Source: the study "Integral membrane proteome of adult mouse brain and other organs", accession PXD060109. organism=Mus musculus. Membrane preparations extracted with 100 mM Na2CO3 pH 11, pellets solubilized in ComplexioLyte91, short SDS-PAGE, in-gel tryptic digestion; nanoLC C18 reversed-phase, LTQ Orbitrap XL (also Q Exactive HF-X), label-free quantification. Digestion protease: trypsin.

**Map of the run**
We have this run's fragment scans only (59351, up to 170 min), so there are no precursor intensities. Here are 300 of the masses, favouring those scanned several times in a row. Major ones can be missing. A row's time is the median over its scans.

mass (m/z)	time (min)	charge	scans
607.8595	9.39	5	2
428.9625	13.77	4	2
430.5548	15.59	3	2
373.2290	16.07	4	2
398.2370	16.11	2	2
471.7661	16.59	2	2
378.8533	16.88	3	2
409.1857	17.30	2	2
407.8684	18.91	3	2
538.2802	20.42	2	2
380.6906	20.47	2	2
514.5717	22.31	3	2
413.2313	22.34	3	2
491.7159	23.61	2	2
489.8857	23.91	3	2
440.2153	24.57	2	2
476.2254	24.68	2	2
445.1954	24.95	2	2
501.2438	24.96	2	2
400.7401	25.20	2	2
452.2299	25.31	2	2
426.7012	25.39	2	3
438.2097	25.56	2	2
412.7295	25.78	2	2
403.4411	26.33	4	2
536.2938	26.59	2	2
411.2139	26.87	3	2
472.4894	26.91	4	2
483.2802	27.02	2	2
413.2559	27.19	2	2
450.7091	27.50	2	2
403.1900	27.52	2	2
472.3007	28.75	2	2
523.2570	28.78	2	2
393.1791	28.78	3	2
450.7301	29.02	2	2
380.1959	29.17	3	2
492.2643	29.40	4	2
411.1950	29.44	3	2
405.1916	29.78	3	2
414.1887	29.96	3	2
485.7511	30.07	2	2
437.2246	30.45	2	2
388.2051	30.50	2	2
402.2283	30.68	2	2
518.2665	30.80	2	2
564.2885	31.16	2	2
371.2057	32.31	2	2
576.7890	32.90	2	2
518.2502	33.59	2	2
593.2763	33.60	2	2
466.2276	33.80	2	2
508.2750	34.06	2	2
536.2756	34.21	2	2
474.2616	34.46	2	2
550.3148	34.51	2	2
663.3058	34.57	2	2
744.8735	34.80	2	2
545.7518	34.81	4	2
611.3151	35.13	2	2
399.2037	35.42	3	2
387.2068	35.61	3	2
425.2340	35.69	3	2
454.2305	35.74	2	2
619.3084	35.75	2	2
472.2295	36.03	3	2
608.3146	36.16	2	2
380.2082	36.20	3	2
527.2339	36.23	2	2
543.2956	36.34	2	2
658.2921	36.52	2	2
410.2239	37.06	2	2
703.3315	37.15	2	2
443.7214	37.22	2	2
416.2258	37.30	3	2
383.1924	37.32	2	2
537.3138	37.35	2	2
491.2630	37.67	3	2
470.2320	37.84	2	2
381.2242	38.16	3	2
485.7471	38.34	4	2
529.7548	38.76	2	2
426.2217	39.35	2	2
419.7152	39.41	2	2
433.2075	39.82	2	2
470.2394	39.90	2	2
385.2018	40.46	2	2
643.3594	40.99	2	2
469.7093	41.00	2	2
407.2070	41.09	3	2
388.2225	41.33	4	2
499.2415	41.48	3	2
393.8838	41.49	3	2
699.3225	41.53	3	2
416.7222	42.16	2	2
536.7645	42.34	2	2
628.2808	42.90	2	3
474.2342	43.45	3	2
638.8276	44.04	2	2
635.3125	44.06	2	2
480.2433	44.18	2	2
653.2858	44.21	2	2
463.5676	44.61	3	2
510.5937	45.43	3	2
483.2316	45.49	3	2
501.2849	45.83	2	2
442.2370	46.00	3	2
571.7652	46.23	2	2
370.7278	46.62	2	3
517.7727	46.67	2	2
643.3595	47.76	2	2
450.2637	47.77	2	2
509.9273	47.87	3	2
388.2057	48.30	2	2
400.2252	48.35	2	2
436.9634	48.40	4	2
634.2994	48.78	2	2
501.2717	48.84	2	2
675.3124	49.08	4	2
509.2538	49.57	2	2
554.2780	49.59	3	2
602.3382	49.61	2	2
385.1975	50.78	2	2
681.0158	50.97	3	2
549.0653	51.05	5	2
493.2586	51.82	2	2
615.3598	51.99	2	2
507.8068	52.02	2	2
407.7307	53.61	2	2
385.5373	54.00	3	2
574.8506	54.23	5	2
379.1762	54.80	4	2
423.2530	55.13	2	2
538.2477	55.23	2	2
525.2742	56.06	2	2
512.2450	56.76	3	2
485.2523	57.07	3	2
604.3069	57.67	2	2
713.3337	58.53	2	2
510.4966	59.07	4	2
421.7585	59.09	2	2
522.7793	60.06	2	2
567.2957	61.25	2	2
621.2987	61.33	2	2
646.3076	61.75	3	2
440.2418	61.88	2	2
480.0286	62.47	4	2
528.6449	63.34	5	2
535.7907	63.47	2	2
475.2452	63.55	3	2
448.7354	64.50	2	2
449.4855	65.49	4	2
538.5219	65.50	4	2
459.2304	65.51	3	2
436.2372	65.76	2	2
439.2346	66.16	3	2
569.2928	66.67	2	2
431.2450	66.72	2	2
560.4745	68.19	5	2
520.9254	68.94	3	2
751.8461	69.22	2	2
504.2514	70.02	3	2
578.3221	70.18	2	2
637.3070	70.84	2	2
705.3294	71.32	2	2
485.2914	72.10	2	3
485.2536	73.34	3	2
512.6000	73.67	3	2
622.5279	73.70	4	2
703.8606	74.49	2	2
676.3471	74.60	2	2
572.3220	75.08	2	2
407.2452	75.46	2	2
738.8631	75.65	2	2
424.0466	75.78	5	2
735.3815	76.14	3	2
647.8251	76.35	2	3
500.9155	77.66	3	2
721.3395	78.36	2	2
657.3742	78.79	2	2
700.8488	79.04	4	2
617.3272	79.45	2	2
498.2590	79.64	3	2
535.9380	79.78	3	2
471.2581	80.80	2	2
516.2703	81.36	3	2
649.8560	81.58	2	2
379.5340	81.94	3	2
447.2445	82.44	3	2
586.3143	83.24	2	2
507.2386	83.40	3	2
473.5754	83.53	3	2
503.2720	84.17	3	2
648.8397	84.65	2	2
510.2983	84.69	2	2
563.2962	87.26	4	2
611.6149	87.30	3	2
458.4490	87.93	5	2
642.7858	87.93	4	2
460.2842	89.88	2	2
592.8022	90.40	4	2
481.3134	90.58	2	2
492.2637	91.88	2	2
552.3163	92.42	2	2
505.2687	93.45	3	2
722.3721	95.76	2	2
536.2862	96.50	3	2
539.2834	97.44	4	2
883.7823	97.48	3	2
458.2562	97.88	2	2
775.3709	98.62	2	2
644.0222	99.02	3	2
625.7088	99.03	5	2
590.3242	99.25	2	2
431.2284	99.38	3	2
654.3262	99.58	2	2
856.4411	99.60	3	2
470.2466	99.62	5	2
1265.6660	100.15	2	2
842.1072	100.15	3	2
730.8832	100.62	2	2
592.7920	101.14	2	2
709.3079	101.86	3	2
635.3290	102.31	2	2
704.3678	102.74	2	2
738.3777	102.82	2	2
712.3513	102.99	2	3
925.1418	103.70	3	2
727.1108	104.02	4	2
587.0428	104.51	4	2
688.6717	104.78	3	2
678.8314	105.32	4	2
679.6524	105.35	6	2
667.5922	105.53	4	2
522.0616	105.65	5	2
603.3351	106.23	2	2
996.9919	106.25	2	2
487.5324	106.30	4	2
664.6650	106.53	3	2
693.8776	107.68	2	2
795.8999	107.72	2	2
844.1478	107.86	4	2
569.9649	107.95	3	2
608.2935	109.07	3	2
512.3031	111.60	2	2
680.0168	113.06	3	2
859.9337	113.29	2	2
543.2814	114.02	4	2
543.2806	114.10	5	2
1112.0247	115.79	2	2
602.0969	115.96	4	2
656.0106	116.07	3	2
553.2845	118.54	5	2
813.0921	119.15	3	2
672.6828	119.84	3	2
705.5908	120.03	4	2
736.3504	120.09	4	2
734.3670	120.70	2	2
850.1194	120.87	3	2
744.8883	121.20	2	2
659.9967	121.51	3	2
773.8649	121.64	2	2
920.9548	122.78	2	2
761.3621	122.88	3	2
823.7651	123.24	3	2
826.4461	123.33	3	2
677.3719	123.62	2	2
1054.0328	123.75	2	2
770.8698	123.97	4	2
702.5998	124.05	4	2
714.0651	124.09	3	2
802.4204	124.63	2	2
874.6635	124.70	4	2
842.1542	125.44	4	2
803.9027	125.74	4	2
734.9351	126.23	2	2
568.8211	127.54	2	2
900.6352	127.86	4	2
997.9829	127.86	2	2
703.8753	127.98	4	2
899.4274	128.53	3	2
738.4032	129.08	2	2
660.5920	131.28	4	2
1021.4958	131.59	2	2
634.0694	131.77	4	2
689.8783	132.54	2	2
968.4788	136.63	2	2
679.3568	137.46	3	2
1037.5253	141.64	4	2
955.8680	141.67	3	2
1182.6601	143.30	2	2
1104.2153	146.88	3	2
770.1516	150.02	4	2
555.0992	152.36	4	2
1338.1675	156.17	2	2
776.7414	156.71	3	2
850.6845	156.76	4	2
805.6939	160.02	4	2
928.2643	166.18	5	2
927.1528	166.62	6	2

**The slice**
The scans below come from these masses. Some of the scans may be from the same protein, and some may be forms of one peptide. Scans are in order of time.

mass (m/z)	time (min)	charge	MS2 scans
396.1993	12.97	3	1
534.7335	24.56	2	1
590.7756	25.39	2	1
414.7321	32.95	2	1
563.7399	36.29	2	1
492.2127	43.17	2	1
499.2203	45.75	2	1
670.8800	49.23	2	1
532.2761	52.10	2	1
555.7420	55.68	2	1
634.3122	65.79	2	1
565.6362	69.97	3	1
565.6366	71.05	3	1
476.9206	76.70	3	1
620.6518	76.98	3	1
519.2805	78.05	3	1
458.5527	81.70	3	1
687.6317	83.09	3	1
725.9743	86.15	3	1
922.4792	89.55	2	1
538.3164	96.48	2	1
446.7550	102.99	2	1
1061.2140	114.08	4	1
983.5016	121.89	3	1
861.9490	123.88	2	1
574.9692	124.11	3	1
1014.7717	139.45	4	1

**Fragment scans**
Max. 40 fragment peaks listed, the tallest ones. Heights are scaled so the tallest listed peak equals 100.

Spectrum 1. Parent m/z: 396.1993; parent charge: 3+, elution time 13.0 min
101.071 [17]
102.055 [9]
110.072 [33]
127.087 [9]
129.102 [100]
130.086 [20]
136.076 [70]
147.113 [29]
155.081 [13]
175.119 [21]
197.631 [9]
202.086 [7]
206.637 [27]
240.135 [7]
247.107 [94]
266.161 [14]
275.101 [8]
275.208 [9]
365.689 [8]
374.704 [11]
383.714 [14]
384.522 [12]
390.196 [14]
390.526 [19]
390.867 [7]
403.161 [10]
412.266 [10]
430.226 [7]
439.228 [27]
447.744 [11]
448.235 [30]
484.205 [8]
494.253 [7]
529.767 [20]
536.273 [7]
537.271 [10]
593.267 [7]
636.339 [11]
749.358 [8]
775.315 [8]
ID: [Gln->pyro-Glu]-QYQEKDHKK
Confidence in the match: very strong
Protein: N-acetyltransferase domain-containing protein (Nat8f4, Q8CID2)
Matched peaks:
ion	m/z
y_1-H2O	129.102
a_2	247.107
immonium Y	136.076
immonium H	110.072
y_7-NH3(2+)	448.235
y_1	147.113
y_3(2+)	206.637
y_8-NH3(2+)	529.767
y_1-NH3	130.086
precursor-NH3(3+)	390.526
immonium Q	101.071
precursor-H2O(3+)	390.196
int HK	266.161
y_6-H2O(2+)	383.714
y_7-H2O(2+)	447.744
y_3	412.266
b_3	403.161
immonium E	102.055
y_2	275.208
b_2	275.101
b_6	775.315

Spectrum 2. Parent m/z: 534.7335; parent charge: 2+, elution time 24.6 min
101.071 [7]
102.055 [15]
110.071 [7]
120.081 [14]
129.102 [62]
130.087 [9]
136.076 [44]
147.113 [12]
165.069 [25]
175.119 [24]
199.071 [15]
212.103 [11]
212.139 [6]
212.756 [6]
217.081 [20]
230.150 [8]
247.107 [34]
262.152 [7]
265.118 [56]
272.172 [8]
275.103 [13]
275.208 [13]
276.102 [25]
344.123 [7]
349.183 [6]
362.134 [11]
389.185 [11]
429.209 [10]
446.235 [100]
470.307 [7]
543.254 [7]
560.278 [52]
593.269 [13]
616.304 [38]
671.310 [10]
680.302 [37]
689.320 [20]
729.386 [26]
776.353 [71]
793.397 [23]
ID: EYSENPSSR
Confidence in the match: very strong
Protein: E3 ubiquitin-protein ligase RNFT1 (Rnft1, Q9DCN7)
Matched peaks:
ion	m/z
y_4	446.235
y_7	776.353
a_2	265.118
y_5	560.278
immonium Y	136.076
y_1	175.119
y_6	689.320
int SE	217.081
int SE-H2O	199.071
a_1	102.055
b_2-H2O	275.103
b_3-H2O	362.134
int NP	212.103
y_6-H2O	671.310
y_4-NH3	429.209
y_5-NH3	543.254
y_2	262.152
y_3	349.183

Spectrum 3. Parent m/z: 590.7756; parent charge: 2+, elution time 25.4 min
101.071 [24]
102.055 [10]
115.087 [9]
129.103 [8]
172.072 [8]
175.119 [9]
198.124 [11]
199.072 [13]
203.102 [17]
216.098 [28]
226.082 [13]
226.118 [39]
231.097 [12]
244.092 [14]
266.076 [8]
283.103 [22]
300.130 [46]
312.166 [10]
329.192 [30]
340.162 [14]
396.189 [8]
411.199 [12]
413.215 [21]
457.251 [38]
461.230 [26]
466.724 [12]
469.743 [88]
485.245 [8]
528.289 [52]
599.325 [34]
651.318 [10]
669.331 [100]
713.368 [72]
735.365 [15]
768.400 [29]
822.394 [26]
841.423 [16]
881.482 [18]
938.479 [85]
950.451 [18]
ID: TEQSGSELSSR
Confidence in the match: strong
Protein: Huntingtin-interacting protein 1-related protein (Hip1r, Q9JKY5)
Matched peaks:
ion	m/z
y_8	822.394
immonium Q	101.071
y_9	950.451
a_2	203.102
y_7	735.365
b_2	231.097
y_9-H2O(2+)	466.724
immonium E	102.055
y_1	175.119
Probably co-isolated: NEPQNAAGAPGR [z=2] - b_2 244.092, y_3 329.192, y_5 457.251, y_6 528.289, y_7 599.325, y_8 713.368, y_9 841.423, y_10 938.479

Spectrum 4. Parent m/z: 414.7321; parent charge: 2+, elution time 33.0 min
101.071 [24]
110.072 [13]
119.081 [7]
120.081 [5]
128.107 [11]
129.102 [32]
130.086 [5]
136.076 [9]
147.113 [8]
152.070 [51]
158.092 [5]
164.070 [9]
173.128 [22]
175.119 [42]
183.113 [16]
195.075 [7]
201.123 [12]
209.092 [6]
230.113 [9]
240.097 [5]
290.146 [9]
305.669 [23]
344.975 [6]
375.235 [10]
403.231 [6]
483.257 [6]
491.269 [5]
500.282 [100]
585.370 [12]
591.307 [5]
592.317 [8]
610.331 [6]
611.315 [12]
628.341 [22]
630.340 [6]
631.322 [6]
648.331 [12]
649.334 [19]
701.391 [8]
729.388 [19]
ID: VTQPLDR
Confidence in the match: very strong
Protein: Cadherin-1 (Cdh1, P09803)
Matched peaks:
ion	m/z
y_4	500.282
y_1	175.119
immonium Q	101.071
y_5-H2O(2+)	305.669
a_2	173.128
y_5	628.341
y_6	729.388
b_2-H2O	183.113
b_2	201.123
y_5-NH3	611.315
int TQ	230.113
y_2	290.146
y_5-H2O	610.331
y_3	403.231
y_4-NH3	483.257
y_1-NH3	158.092

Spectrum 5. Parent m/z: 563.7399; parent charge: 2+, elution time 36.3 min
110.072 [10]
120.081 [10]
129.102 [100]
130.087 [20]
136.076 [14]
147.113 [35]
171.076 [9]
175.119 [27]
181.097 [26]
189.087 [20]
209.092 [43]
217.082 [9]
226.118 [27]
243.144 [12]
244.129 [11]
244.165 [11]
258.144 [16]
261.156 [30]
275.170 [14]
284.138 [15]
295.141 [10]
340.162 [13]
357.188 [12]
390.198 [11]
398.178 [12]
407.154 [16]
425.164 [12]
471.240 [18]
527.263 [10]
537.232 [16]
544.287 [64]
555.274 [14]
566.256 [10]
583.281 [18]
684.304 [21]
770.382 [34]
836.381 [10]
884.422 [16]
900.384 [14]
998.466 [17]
ID: EPDTFM[Oxidation]DQK
Confidence in the match: very strong
Protein: Cadherin-1 (Cdh1, P09803)
Matched peaks:
ion	m/z
y_1-H2O	129.102
b_2-H2O	209.092
y_1	147.113
y_5	684.304
y_1-NH3	130.087
y_4	537.232
y_2-NH3	258.144
y_7	900.384
y_2	275.170
b_4-H2O	425.164
y_3	390.198
immonium F	120.081
y_7-CH4SO	836.381
Probably co-isolated: KNNPEPWNK [z=2] - b_2 243.144, y_2 261.156, b_3 357.188, y_4 544.287, b_5 583.281, y_6 770.382, y_7 884.422, y_8 998.466

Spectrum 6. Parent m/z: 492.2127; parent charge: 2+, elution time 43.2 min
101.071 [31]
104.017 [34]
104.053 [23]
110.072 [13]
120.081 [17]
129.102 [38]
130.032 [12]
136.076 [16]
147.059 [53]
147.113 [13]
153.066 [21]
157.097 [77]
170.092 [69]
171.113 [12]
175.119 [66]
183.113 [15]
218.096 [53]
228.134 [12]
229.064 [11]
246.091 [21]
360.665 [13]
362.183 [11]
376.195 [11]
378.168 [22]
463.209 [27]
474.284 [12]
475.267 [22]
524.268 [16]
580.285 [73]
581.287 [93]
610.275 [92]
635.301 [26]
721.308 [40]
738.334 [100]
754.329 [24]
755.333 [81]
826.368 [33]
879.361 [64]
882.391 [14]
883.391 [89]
ID: NMQFC[Carbamidomethyl]QR
Confidence in the match: very strong
Protein: Cadherin-1 (Cdh1, P09803)
Matched peaks:
ion	m/z
y_5	738.334
y_4	610.275
y_1	175.119
a_2	218.096
y_5-NH3	721.308
immonium Q	101.071
y_3	463.209
immonium M	104.053
b_2	246.091
immonium F	120.081
b_2-NH3	229.064

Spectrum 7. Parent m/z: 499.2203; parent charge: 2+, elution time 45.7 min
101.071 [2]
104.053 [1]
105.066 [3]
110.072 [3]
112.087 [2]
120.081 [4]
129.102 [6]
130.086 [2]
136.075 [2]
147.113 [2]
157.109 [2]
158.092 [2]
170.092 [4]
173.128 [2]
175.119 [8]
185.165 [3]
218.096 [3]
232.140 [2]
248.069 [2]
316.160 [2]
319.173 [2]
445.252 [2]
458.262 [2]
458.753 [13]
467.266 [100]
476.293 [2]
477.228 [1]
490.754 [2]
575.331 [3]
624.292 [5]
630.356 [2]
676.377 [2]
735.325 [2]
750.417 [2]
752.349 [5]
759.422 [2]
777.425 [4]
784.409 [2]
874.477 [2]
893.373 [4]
ID: NMQFC[Propionamide]QR
Confidence in the match: weak
Protein: Cadherin-1 (Cdh1, P09803), if the peptide is right
Matched peaks:
ion	m/z
y_1	175.119
y_5	752.349
y_4	624.292
immonium F	120.081
a_2	218.096
y_1-NH3	158.092
y_1-H2O	157.109
y_5-NH3	735.325
immonium Q	101.071
immonium R-NH3	112.087
immonium M	104.053
y_3	477.228

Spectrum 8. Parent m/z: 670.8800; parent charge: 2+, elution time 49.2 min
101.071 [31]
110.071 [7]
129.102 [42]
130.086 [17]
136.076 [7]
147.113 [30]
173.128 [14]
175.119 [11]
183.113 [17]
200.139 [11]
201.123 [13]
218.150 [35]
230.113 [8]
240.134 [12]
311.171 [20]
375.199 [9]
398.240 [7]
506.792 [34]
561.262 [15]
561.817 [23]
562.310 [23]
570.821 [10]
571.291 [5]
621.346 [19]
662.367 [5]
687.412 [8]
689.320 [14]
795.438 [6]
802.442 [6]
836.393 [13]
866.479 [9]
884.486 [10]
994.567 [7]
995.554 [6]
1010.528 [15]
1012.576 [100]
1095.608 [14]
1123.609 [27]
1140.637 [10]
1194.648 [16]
Against scan 4, this peptide measures about 512.30 Da heavier. Shared peaks include scan 4's b_2. Moved by the same mass: that scan's y_1 to 687.412 (y_6 here), y_2 to 802.442 (y_7 here), y_4 to 1012.576 (y_9 here), y_5 to 1140.637 (y_10 here).
ID: VTQPLDREAIAK
Confidence in the match: very strong
Protein: Cadherin-1 (Cdh1, P09803)
Matched peaks:
ion	m/z
y_9	1012.576
y_1-H2O	129.102
y_2	218.150
y_9(2+)	506.792
immonium Q	101.071
y_1	147.113
b_10	1123.609
b_10(2+)	562.310
y_10-H2O(2+)	561.817
b_3-H2O	311.171
y_11(2+)	621.346
b_2-H2O	183.113
y_1-NH3	130.086
b_11	1194.648
b_9	1010.528
a_2	173.128
a_10	1095.608
b_2	201.123
y_2-H2O	200.139
y_10	1140.637
y_10(2+)	570.821
int TQ	230.113
y_6	687.412
y_9-H2O	994.567
y_9-NH3	995.554
y_7	802.442
precursor-NH3(2+)	662.367

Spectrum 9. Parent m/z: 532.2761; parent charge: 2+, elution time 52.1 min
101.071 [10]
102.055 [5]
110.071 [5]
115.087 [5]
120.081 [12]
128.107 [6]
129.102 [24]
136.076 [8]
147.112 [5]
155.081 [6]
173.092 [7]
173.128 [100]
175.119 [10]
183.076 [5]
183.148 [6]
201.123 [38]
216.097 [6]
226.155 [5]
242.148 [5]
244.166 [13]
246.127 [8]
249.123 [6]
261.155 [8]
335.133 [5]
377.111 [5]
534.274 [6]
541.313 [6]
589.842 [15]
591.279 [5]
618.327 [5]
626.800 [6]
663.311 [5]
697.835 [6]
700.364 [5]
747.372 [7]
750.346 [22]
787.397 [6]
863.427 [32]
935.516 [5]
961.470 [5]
ID: TVISEC[Carbamidomethyl]INK
Confidence in the match: very strong
Protein: E3 ubiquitin-protein ligase RNFT1 (Rnft1, Q9DCN7)
Matched peaks:
ion	m/z
a_2	173.128
b_2	201.123
y_7	863.427
y_1-H2O	129.102
y_6	750.346
y_2	261.155
y_4	534.274
y_1	147.112
y_5	663.311
int SEC[Carbamidomethyl]	377.111
immonium E	102.055

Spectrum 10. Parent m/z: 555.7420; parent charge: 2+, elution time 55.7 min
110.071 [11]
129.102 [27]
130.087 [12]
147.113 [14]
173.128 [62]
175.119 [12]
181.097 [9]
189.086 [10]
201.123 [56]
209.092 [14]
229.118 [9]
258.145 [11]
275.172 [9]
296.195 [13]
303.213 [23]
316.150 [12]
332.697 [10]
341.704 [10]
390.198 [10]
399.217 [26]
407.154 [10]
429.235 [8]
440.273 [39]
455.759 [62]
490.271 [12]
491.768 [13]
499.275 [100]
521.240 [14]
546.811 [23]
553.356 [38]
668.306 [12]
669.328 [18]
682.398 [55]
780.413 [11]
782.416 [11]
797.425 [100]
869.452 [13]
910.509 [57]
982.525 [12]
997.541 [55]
Relative to scan 5, this peptide measures about 16.00 Da lighter. The peaks in common include scan 5's y_1, y_2 and y_3. Moved by the same mass: scan 5's y_4 to 521.240, y_5 to 668.306.
ID: EPDTFMDQK
Confidence in the match: strong
Protein: Cadherin-1 (Cdh1, P09803)
Matched peaks:
ion	m/z
y_1-H2O	129.102
b_2-H2O	209.092
y_4	521.240
y_1	147.113
y_5	668.306
y_1-NH3	130.087
y_2-NH3	258.145
y_3	390.198
y_2	275.172
Probably co-isolated: LSLDELHRK [z=2] - b_2 201.123, y_2 303.213, b_4 429.235, y_3 440.273, y_4 553.356, y_5 682.398, y_6 797.425, y_7 910.509, y_8 997.541

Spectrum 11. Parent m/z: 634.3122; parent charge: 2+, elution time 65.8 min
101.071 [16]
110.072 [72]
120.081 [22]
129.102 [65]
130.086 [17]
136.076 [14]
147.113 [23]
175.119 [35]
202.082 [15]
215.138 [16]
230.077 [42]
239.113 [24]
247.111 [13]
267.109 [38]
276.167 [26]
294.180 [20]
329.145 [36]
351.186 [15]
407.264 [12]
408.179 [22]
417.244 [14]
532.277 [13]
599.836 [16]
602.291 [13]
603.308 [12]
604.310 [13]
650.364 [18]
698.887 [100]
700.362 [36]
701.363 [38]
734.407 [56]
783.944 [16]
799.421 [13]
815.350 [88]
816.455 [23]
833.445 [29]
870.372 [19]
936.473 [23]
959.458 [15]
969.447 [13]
ID: EPLLPPDDDTR
Confidence in the match: strong
Protein: Cadherin-1 (Cdh1, P09803)
Matched peaks:
ion	m/z
y_7	815.350
y_1	175.119
y_2	276.167
y_7(2+)	408.179
Probably co-isolated: LKTSPNEGLSGNPADLER [z=3] - y_3 417.244, y_4 532.277, y_5 603.308, y_6 700.362

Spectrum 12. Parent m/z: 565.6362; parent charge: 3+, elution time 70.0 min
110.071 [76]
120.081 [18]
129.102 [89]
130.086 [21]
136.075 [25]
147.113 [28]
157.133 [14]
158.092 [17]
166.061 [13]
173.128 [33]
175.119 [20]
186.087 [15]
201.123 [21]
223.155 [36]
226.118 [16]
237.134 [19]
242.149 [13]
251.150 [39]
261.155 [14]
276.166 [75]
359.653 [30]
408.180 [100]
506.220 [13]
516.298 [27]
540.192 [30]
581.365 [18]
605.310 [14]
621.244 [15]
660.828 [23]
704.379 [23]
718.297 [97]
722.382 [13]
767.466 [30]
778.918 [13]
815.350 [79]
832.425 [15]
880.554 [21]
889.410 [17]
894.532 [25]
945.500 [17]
Against scan 11, the neutral mass is about 427.28 Da heavier. The peaks in common include scan 11's y_1, y_2, y_7 and y_7(2+).
ID: TVVKEPLLPPDDDTR
Confidence in the match: very strong
Protein: Cadherin-1 (Cdh1, P09803)
Matched peaks:
ion	m/z
y_7(2+)	408.180
y_6	718.297
y_7	815.350
y_2	276.166
a_2	173.128
y_6(2+)	359.653
b_7	767.466
int PPDDD	540.192
b_8	880.554
b_2	201.123
y_1	175.119
y_1-NH3	158.092
y_5	621.244
y_4	506.220

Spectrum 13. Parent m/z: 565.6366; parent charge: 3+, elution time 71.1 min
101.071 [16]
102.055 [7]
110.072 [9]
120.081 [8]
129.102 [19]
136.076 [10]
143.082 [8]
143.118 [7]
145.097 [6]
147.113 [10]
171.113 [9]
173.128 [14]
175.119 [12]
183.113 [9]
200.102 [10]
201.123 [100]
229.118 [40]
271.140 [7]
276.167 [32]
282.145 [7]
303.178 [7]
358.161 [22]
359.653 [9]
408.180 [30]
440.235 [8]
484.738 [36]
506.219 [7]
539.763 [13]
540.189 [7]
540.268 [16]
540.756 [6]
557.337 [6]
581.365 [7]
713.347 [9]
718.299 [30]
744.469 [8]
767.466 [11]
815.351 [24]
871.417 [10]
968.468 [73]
Same precursor as scan 12. The peaks in common include that scan's b_7, y_1, y_2, y_4, y_6, y_6(2+), y_7 and y_7(2+).
ID: TVVKEPLLPPDDDTR
Confidence in the match: very strong
Protein: Cadherin-1 (Cdh1, P09803)
Matched peaks:
ion	m/z
b_2	201.123
y_2	276.167
y_6	718.299
y_7(2+)	408.180
y_7	815.351
a_2	173.128
y_1	175.119
b_7	767.466
b_2-H2O	183.113
y_6(2+)	359.653
immonium E	102.055
y_4	506.219

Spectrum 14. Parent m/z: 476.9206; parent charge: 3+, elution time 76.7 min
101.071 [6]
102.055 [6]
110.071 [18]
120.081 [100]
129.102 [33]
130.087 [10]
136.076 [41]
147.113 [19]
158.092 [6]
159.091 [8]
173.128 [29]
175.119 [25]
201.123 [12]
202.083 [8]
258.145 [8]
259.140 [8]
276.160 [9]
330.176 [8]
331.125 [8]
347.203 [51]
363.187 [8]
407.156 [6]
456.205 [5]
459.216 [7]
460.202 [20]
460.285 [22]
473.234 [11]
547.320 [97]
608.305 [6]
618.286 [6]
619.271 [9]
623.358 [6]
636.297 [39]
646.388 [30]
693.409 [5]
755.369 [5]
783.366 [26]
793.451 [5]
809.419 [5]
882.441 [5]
ID: KTDQYFVSIATR
Confidence in the match: very strong
Protein: N-acetyltransferase domain-containing protein (Nat8f4, Q8CID2)
Matched peaks:
ion	m/z
immonium F	120.081
y_5	547.320
y_3	347.203
immonium Y	136.076
b_5	636.297
y_6	646.388
int SI-CO	173.128
b_6	783.366
y_1	175.119
y_4	460.285
int SI	201.123
b_4	473.234
b_5-NH3	619.271
y_2-NH3	259.140
y_3-NH3	330.176
immonium Q	101.071
b_5-H2O	618.286
y_1-NH3	158.092
int DQY	407.156
a_5	608.305
b_7	882.441
y_7	793.451
b_4-NH3	456.205
a_6	755.369

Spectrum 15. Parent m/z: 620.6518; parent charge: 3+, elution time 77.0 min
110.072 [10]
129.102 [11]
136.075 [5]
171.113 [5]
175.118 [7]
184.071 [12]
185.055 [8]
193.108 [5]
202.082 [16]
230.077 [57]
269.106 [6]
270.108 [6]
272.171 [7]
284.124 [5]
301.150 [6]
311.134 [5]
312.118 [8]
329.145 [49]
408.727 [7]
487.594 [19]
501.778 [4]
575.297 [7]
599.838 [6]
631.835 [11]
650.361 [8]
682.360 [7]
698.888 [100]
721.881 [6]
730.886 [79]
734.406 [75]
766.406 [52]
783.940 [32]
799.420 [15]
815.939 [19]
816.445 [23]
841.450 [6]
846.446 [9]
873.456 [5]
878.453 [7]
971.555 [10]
ID: NDVAPTLM[Oxidation]SVPQYRPR
Confidence in the match: very strong
Protein: Cadherin-1 (Cdh1, P09803)
Matched peaks:
ion	m/z
y_12-CH4SO(2+)	698.888
y_12(2+)	730.886
y_13-CH4SO(2+)	734.406
b_2	230.077
y_13(2+)	766.406
b_3	329.145
y_14-CH4SO(2+)	783.940
y_6	816.445
y_14(2+)	815.939
a_2	202.082
y_6-NH3	799.420
y_10(2+)	631.835
b_3-NH3	312.118
y_11-CH4SO(2+)	650.361
y_9(2+)	575.297
y_1	175.118
y_2	272.171
y_6(2+)	408.727
y_11(2+)	682.360
a_3	301.150
y_10-CH4SO(2+)	599.838
y_12-H2O(2+)	721.881
y_15-CH4SO(2+)	841.450
y_15(2+)	873.456
b_3-H2O	311.134
int VA	171.113
immonium Y	136.075
y_8(2+)	501.778

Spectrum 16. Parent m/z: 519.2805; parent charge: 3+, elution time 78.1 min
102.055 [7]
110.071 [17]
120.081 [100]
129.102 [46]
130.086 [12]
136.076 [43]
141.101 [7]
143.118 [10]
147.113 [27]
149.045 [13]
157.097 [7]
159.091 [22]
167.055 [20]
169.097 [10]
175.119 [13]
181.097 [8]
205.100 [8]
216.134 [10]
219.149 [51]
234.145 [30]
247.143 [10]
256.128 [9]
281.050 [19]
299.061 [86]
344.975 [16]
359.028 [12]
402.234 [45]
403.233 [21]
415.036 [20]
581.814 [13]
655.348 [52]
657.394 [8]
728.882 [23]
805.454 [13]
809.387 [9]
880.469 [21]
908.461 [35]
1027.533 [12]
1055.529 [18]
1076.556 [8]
ID: VFFTRPSYGVPASK
Confidence in the match: very strong
Protein: E3 ubiquitin-protein ligase RNFT1 (Rnft1, Q9DCN7)
Matched peaks:
ion	m/z
immonium F	120.081
y_12(2+)	655.348
a_2	219.149
y_1-H2O	129.102
y_4	402.234
immonium Y	136.076
y_2	234.145
y_1	147.113
y_13(2+)	728.882
b_9	1055.529
y_11(2+)	581.814
y_1-NH3	130.086
a_9	1027.533
y_2-H2O	216.134
b_2	247.143
int PA	169.097
int PAS	256.128
int GV	157.097
int PA-CO	141.101

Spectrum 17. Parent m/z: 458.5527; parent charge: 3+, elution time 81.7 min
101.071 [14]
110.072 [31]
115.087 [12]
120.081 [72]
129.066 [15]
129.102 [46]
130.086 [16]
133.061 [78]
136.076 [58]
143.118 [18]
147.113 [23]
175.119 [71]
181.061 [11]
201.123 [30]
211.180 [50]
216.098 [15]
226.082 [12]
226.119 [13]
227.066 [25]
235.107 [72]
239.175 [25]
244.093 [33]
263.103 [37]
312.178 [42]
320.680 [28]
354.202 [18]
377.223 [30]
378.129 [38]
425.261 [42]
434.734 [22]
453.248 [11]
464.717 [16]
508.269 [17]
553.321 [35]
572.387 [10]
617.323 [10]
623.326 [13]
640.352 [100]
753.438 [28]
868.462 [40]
ID: DQDFDLSQLHR
Confidence in the match: very strong
Protein: Cadherin-1 (Cdh1, P09803)
Matched peaks:
ion	m/z
y_5	640.352
immonium F	120.081
int DF-CO	235.107
y_1	175.119
y_2	312.178
y_3	425.261
y_7	868.462
int DFD	378.129
int DF	263.103
y_4	553.321
b_2	244.093
immonium H	110.072
int LS	201.123
y_6(2+)	377.223
y_6	753.438
y_5(2+)	320.680
b_2-NH3	227.066
y_7(2+)	434.734
y_8(2+)	508.269
a_2	216.098
immonium Q	101.071
y_5-NH3	623.326
b_2-H2O	226.082

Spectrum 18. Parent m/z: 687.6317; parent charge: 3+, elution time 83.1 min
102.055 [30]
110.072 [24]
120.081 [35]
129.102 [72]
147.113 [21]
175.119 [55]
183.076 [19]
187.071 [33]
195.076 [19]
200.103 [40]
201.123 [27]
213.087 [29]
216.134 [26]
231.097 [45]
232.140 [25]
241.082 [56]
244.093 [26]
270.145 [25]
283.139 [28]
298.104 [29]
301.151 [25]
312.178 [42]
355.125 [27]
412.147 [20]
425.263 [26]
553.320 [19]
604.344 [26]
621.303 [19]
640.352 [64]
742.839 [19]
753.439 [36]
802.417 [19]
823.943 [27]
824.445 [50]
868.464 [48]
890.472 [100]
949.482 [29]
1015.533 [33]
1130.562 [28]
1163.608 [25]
Relative to scan 17, this peptide measures about 687.24 Da heavier. The peaks in common include scan 17's y_1, y_2, y_3, y_4, y_5, y_6 and y_7.
ID: EEGGGEEDQDFDLSQLHR
Confidence in the match: very strong
Protein: Cadherin-1 (Cdh1, P09803)
Matched peaks:
ion	m/z
y_5	640.352
b_2-H2O	241.082
y_1	175.119
y_7	868.464
a_2	231.097
y_2	312.178
y_6	753.439
immonium F	120.081
y_8	1015.533
int EG	187.071
a_1	102.055
b_3-H2O	298.104
y_9	1130.562
int LS	201.123
b_4-H2O	355.125
y_3	425.263
int DQ	244.093
immonium H	110.072
b_5-H2O	412.147
y_4	553.320
y_10-NH3(2+)	621.303
y_12-H2O(2+)	742.839

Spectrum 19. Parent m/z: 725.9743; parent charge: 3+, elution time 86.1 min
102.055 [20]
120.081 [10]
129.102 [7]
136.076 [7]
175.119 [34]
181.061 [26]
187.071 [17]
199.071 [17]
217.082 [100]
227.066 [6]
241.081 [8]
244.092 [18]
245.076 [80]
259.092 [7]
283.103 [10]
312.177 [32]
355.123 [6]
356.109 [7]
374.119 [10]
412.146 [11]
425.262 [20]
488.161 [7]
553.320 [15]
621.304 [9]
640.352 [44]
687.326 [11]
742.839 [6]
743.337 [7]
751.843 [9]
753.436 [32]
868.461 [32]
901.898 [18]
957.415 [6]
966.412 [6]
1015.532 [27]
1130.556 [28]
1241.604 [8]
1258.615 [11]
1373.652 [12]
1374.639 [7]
Compared with scan 18, this peptide measures about 115.03 Da heavier. The peaks in common include scan 18's y_2, y_3, y_4, y_5, y_6, y_7, y_8 and y_9.
ID: DEEGGGEEDQDFDLSQLHR
Confidence in the match: very strong
Protein: Cadherin-1 (Cdh1, P09803)
Matched peaks:
ion	m/z
a_2	217.082
b_2	245.076
y_5	640.352
y_1	175.119
y_2	312.177
y_6	753.436
y_7	868.461
y_9	1130.556
y_8	1015.532
immonium E	102.055
y_3	425.262
y_16(2+)	901.898
int DQ	244.092
int EG	187.071
y_4	553.320
y_11	1373.652
y_11(2+)	687.326
y_10	1258.615
immonium F	120.081
b_3	374.119
y_12(2+)	751.843
y_10-NH3(2+)	621.304
int EE-H2O	241.081
b_3-H2O	356.109
b_5	488.161
int EE	259.092
y_12-NH3(2+)	743.337
y_12-H2O(2+)	742.839
b_2-H2O	227.066
y_17-H2O(2+)	957.415
y_17(2+)	966.412

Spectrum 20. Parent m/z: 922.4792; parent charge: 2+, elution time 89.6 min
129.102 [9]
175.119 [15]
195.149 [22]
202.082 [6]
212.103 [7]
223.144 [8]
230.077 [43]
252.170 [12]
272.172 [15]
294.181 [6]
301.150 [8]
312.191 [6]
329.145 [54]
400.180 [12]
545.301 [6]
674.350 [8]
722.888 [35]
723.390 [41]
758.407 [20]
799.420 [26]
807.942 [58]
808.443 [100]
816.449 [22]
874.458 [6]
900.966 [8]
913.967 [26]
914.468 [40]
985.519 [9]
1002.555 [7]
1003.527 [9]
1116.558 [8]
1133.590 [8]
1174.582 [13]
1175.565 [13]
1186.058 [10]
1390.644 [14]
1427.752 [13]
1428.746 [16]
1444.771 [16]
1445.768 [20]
Relative to scan 15, the neutral mass is about 15.99 Da lighter. Recurring here: that scan's b_2, b_3, y_1, y_2 and y_6. Moved by the same mass, divided by the ion's charge: scan 15's y_12(2+) to 722.888, y_13(2+) to 758.407, y_14(2+) to 807.942.
ID: NDVAPTLMSVPQYRPR
Confidence in the match: very strong
Protein: Cadherin-1 (Cdh1, P09803)
Matched peaks:
ion	m/z
y_14(2+) iso1	808.443
y_14(2+)	807.942
b_3	329.145
b_2	230.077
y_12(2+) iso1	723.390
precursor-NH3(2+) iso1	914.468
y_12(2+)	722.888
y_6-NH3	799.420
precursor-NH3(2+)	913.967
y_6	816.449
y_12 iso1	1445.768
y_13(2+)	758.407
y_12-NH3 iso1	1428.746
y_12	1444.771
y_2	272.172
y_1	175.119
y_12-NH3	1427.752
b_4	400.180
y_8-NH3	985.519
y_9-NH3	1116.558
a_3	301.150
y_9	1133.590
y_8	1002.555
int PTL	312.191
a_2	202.082
int PTL-H2O	294.181

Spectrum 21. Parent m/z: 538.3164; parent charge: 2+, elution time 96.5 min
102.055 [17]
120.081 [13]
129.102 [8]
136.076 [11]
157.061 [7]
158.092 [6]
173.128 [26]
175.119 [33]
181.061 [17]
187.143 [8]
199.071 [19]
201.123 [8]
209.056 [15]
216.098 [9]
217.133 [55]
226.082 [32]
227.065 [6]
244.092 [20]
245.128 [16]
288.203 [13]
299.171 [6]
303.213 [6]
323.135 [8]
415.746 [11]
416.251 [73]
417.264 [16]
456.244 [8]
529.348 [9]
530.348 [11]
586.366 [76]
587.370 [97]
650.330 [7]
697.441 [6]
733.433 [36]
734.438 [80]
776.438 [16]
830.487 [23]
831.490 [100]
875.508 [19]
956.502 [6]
ID: SIVNQVFLR
Confidence in the match: strong
Protein: E3 ubiquitin-protein ligase RNFT1 (Rnft1, Q9DCN7)
Matched peaks:
ion	m/z
y_1	175.119
a_2	173.128
y_7	875.508
y_6	776.438
y_3-H2O	417.264
immonium F	120.081
y_2	288.203
b_2	201.123
y_1-NH3	158.092
Probably co-isolated: ENPFGIQIR [z=2] - b_2 244.092, y_4 529.348, y_5 586.366, y_6 733.433, y_7 830.487

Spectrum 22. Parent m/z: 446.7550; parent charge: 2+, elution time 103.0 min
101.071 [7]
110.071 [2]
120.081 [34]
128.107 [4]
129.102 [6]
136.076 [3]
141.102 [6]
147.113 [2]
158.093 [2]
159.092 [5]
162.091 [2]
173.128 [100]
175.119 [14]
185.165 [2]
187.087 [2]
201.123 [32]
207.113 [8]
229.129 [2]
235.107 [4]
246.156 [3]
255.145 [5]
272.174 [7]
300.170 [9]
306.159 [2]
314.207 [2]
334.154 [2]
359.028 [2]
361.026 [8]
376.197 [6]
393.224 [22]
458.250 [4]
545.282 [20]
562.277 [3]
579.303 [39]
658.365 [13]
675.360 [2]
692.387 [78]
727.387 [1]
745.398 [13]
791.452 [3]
ID: TVLWFAR
Confidence in the match: very strong
Protein: N-acetyltransferase domain-containing protein (Nat8f4, Q8CID2)
Matched peaks:
ion	m/z
a_2	173.128
y_5	692.387
y_4	579.303
immonium F	120.081
b_2	201.123
y_3	393.224
y_1	175.119
int LW	300.170
y_3-NH3	376.197
immonium W	159.092
y_2	246.156
y_4-NH3	562.277
y_6	791.452
y_2-NH3	229.129
y_5-NH3	675.360
y_1-NH3	158.093
int WF-CO	306.159
b_3	314.207
int WF	334.154
Probably co-isolated: FSLSWPR [z=2] - b_2 235.107, y_2 272.174, y_3 458.250, y_4 545.282, y_5 658.365, y_6 745.398

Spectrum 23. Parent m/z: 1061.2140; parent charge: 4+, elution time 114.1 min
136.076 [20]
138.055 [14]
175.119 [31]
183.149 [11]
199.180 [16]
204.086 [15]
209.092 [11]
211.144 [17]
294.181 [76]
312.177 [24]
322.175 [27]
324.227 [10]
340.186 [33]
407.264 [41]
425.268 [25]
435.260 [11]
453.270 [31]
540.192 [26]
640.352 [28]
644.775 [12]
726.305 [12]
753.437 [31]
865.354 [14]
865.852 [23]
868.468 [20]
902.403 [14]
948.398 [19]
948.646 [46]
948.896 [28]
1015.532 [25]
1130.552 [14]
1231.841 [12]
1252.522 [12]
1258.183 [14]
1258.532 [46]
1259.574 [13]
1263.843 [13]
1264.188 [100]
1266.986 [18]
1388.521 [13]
Compared with scan 19, the neutral mass is about 2065.93 Da heavier. Recurring here: scan 19's y_1, y_2, y_5, y_6, y_7, y_8 and y_9.
ID: EPLLPPDDDTRDNVYYYDEEGGGEEDQDFDLSQLHR
Confidence in the match: strong
Protein: Cadherin-1 (Cdh1, P09803)
Matched peaks:
ion	m/z
b_3	340.186
b_4	453.270
y_6	753.437
y_1	175.119
y_5	640.352
b_3-H2O	322.175
int PPDDD	540.192
y_8	1015.532
y_2	312.177
immonium Y	136.076
y_7	868.468
y_9	1130.552
b_2-H2O	209.092
b_4-H2O	435.260
int PLL	324.227

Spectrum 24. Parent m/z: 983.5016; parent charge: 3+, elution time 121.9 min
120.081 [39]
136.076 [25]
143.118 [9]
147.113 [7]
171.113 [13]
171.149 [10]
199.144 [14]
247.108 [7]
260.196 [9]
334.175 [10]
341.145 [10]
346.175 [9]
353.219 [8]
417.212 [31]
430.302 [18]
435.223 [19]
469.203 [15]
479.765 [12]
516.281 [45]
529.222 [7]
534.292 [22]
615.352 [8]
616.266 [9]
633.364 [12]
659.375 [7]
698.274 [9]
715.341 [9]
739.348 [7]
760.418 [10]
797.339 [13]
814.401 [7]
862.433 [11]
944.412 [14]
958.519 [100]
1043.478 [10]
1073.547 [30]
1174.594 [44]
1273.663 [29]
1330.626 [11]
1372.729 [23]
ID: AVYTVVNDPDQQFVVVTDPTTNDGILK
Confidence in the match: very strong
Protein: Cadherin-1 (Cdh1, P09803)
Matched peaks:
ion	m/z
y_9	958.519
b_5-H2O	516.281
y_11	1174.594
immonium F	120.081
b_4-H2O	417.212
y_10	1073.547
y_12	1273.663
immonium Y	136.076
y_13	1372.729
b_5	534.292
b_4	435.223
y_4	430.302
int PDQQ	469.203
int VV	199.144
b_2	171.113
y_9(2+)	479.765
b_6	633.364
b_12	1330.626
b_8	862.433
int PDQ	341.145
int VV-CO	171.149
b_3	334.175
y_7	760.418
a_2	143.118
int PDQQFV	715.341
y_2	260.196
b_6-H2O	615.352
y_1	147.113
y_6	659.375
int PTTND	529.222

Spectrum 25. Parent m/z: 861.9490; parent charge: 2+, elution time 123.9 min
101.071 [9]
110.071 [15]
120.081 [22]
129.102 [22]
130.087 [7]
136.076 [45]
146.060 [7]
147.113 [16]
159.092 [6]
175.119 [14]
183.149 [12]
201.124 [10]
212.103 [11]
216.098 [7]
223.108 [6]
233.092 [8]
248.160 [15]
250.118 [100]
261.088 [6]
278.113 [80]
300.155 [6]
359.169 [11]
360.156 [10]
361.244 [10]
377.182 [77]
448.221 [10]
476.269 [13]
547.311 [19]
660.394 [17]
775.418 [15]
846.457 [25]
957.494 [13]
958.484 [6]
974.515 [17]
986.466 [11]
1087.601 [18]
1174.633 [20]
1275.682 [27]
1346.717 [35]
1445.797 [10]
ID: NYVATSLQADLADITK
Confidence in the match: very strong
Protein: N-acetyltransferase domain-containing protein (Nat8f4, Q8CID2)
Matched peaks:
ion	m/z
a_2	250.118
b_2	278.113
b_3	377.182
immonium Y	136.076
y_13	1346.717
y_12	1275.682
y_8	846.457
y_1-H2O	129.102
y_11	1174.633
y_5	547.311
y_10	1087.601
y_9	974.515
y_6	660.394
y_1	147.113
y_2	248.160
y_7	775.418
y_4	476.269
y_9-NH3	957.494
b_3-H2O	359.169
b_4	448.221
int SL	201.124
y_14	1445.797
b_3-NH3	360.156
y_3	361.244
immonium Q	101.071
y_1-NH3	130.087
int ADL	300.155
b_2-NH3	261.088

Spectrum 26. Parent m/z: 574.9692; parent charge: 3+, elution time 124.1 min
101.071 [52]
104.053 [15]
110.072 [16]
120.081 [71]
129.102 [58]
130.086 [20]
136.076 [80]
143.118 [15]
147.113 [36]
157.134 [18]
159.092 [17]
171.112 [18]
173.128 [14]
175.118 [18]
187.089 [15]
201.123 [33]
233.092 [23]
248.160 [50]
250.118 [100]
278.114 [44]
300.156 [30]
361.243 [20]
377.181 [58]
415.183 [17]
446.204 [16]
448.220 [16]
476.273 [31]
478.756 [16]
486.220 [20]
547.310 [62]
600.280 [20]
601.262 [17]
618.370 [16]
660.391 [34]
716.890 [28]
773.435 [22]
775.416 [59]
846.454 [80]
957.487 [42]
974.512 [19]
Same neutral mass as scan 25, at another charge and at about the same time. Shared peaks include scan 25's y_2, y_3, y_4, y_5, y_6, y_7, y_8 and y_9.
ID: NYVATSLQADLADITK
Confidence in the match: very strong
Protein: N-acetyltransferase domain-containing protein (Nat8f4, Q8CID2)
Matched peaks:
ion	m/z
a_2	250.118
y_8	846.454
immonium Y	136.076
y_5	547.310
y_7	775.416
b_3	377.181
y_1-H2O	129.102
immonium Q	101.071
y_2	248.160
b_2	278.114
y_9-NH3	957.487
y_1	147.113
y_6	660.391
int SL	201.123
y_4	476.273
int ADL	300.156
y_3	361.243
y_1-NH3	130.086
y_9	974.512
int VA	171.112
int DLAD	415.183
b_4	448.220
y_9-H2O(2+)	478.756
int VA-CO	143.118
int SL-CO	173.128

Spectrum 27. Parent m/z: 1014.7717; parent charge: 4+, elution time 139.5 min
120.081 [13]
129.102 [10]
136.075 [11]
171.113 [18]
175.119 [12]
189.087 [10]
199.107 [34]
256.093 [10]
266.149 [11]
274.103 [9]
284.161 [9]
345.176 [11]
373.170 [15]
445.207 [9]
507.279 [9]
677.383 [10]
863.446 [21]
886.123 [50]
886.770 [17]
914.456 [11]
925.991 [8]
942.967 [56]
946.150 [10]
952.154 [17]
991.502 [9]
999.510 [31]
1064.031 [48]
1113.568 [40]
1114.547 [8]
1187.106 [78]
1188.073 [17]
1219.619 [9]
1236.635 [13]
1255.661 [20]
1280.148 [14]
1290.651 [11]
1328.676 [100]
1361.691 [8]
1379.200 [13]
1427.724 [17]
ID: DTGVISVLTSGLDRESYPTYTLVVQAADLQGEGLSTTAK
Confidence in the match: weak
Protein: Cadherin-1 (Cdh1, P09803), if the peptide is right
Matched peaks:
ion	m/z
y_9	863.446
b_4	373.170
y_13	1290.651
a_4	345.176
immonium Y	136.075
y_7	677.383
b_3-H2O	256.093
a_2	189.087
y_1-H2O	129.102
y_12	1219.619
b_3	274.103
y_5	507.279
y_10	991.502
y_14	1361.691

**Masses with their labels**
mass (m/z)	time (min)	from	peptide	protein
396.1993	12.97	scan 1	[Gln->pyro-Glu]-QYQEKDHKK	Nat8f4
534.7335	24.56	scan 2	EYSENPSSR	Rnft1
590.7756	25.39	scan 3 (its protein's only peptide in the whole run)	TEQSGSELSSR	Hip1r (rests on one peptide)
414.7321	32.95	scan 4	VTQPLDR	Cdh1
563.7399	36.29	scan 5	EPDTFM[Oxidation]DQK	Cdh1
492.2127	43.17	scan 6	NMQFC[Carbamidomethyl]QR	Cdh1
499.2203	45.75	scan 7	NMQFC[Propionamide]QR (only a guess)	Cdh1, if the peptide is right
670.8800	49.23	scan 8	VTQPLDREAIAK	Cdh1
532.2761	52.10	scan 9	TVISEC[Carbamidomethyl]INK	Rnft1
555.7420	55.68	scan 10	EPDTFMDQK	Cdh1
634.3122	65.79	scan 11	EPLLPPDDDTR	Cdh1
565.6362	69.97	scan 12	TVVKEPLLPPDDDTR	Cdh1
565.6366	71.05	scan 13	TVVKEPLLPPDDDTR	Cdh1
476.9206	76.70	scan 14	KTDQYFVSIATR	Nat8f4
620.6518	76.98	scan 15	NDVAPTLM[Oxidation]SVPQYRPR	Cdh1
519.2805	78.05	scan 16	VFFTRPSYGVPASK	Rnft1
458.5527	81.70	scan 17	DQDFDLSQLHR	Cdh1
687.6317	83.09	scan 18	EEGGGEEDQDFDLSQLHR	Cdh1
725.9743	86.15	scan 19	DEEGGGEEDQDFDLSQLHR	Cdh1
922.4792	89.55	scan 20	NDVAPTLMSVPQYRPR	Cdh1
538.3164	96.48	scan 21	SIVNQVFLR	Rnft1
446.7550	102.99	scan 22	TVLWFAR	Nat8f4
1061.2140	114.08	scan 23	EPLLPPDDDTRDNVYYYDEEGGGEEDQDFDLSQLHR	Cdh1
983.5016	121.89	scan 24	AVYTVVNDPDQQFVVVTDPTTNDGILK	Cdh1
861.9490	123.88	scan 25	NYVATSLQADLADITK	Nat8f4
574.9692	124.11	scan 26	NYVATSLQADLADITK	Nat8f4
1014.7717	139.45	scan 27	DTGVISVLTSGLDRESYPTYTLVVQAADLQGEGLSTTAK (uncertain)	Cdh1, if the peptide is right

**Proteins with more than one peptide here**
- Scans 1, 14, 22, 25 and 26: 4 peptides of N-acetyltransferase domain-containing protein (Nat8f4, Q8CID2). These scans cover residues 8-16, 84-99, 159-165 and 194-205 of its 226 residues.
- Scans 2, 9, 16 and 21: 4 peptides of E3 ubiquitin-protein ligase RNFT1 (Rnft1, Q9DCN7). These scans cover residues 49-57, 149-157, 312-325 and 374-382 of its 395 residues.
- Scans 4, 5, 6, 8, 10, 11, 12, 13, 15, 17, 18, 19, 20, 23 and 24: 12 peptides of Cadherin-1 (Cdh1, P09803). These scans cover residues 218-229, 413-439, 514-522, 601-607, 737-776 and 787-802 of its 884 residues. Scans 7 and 27 may belong here too.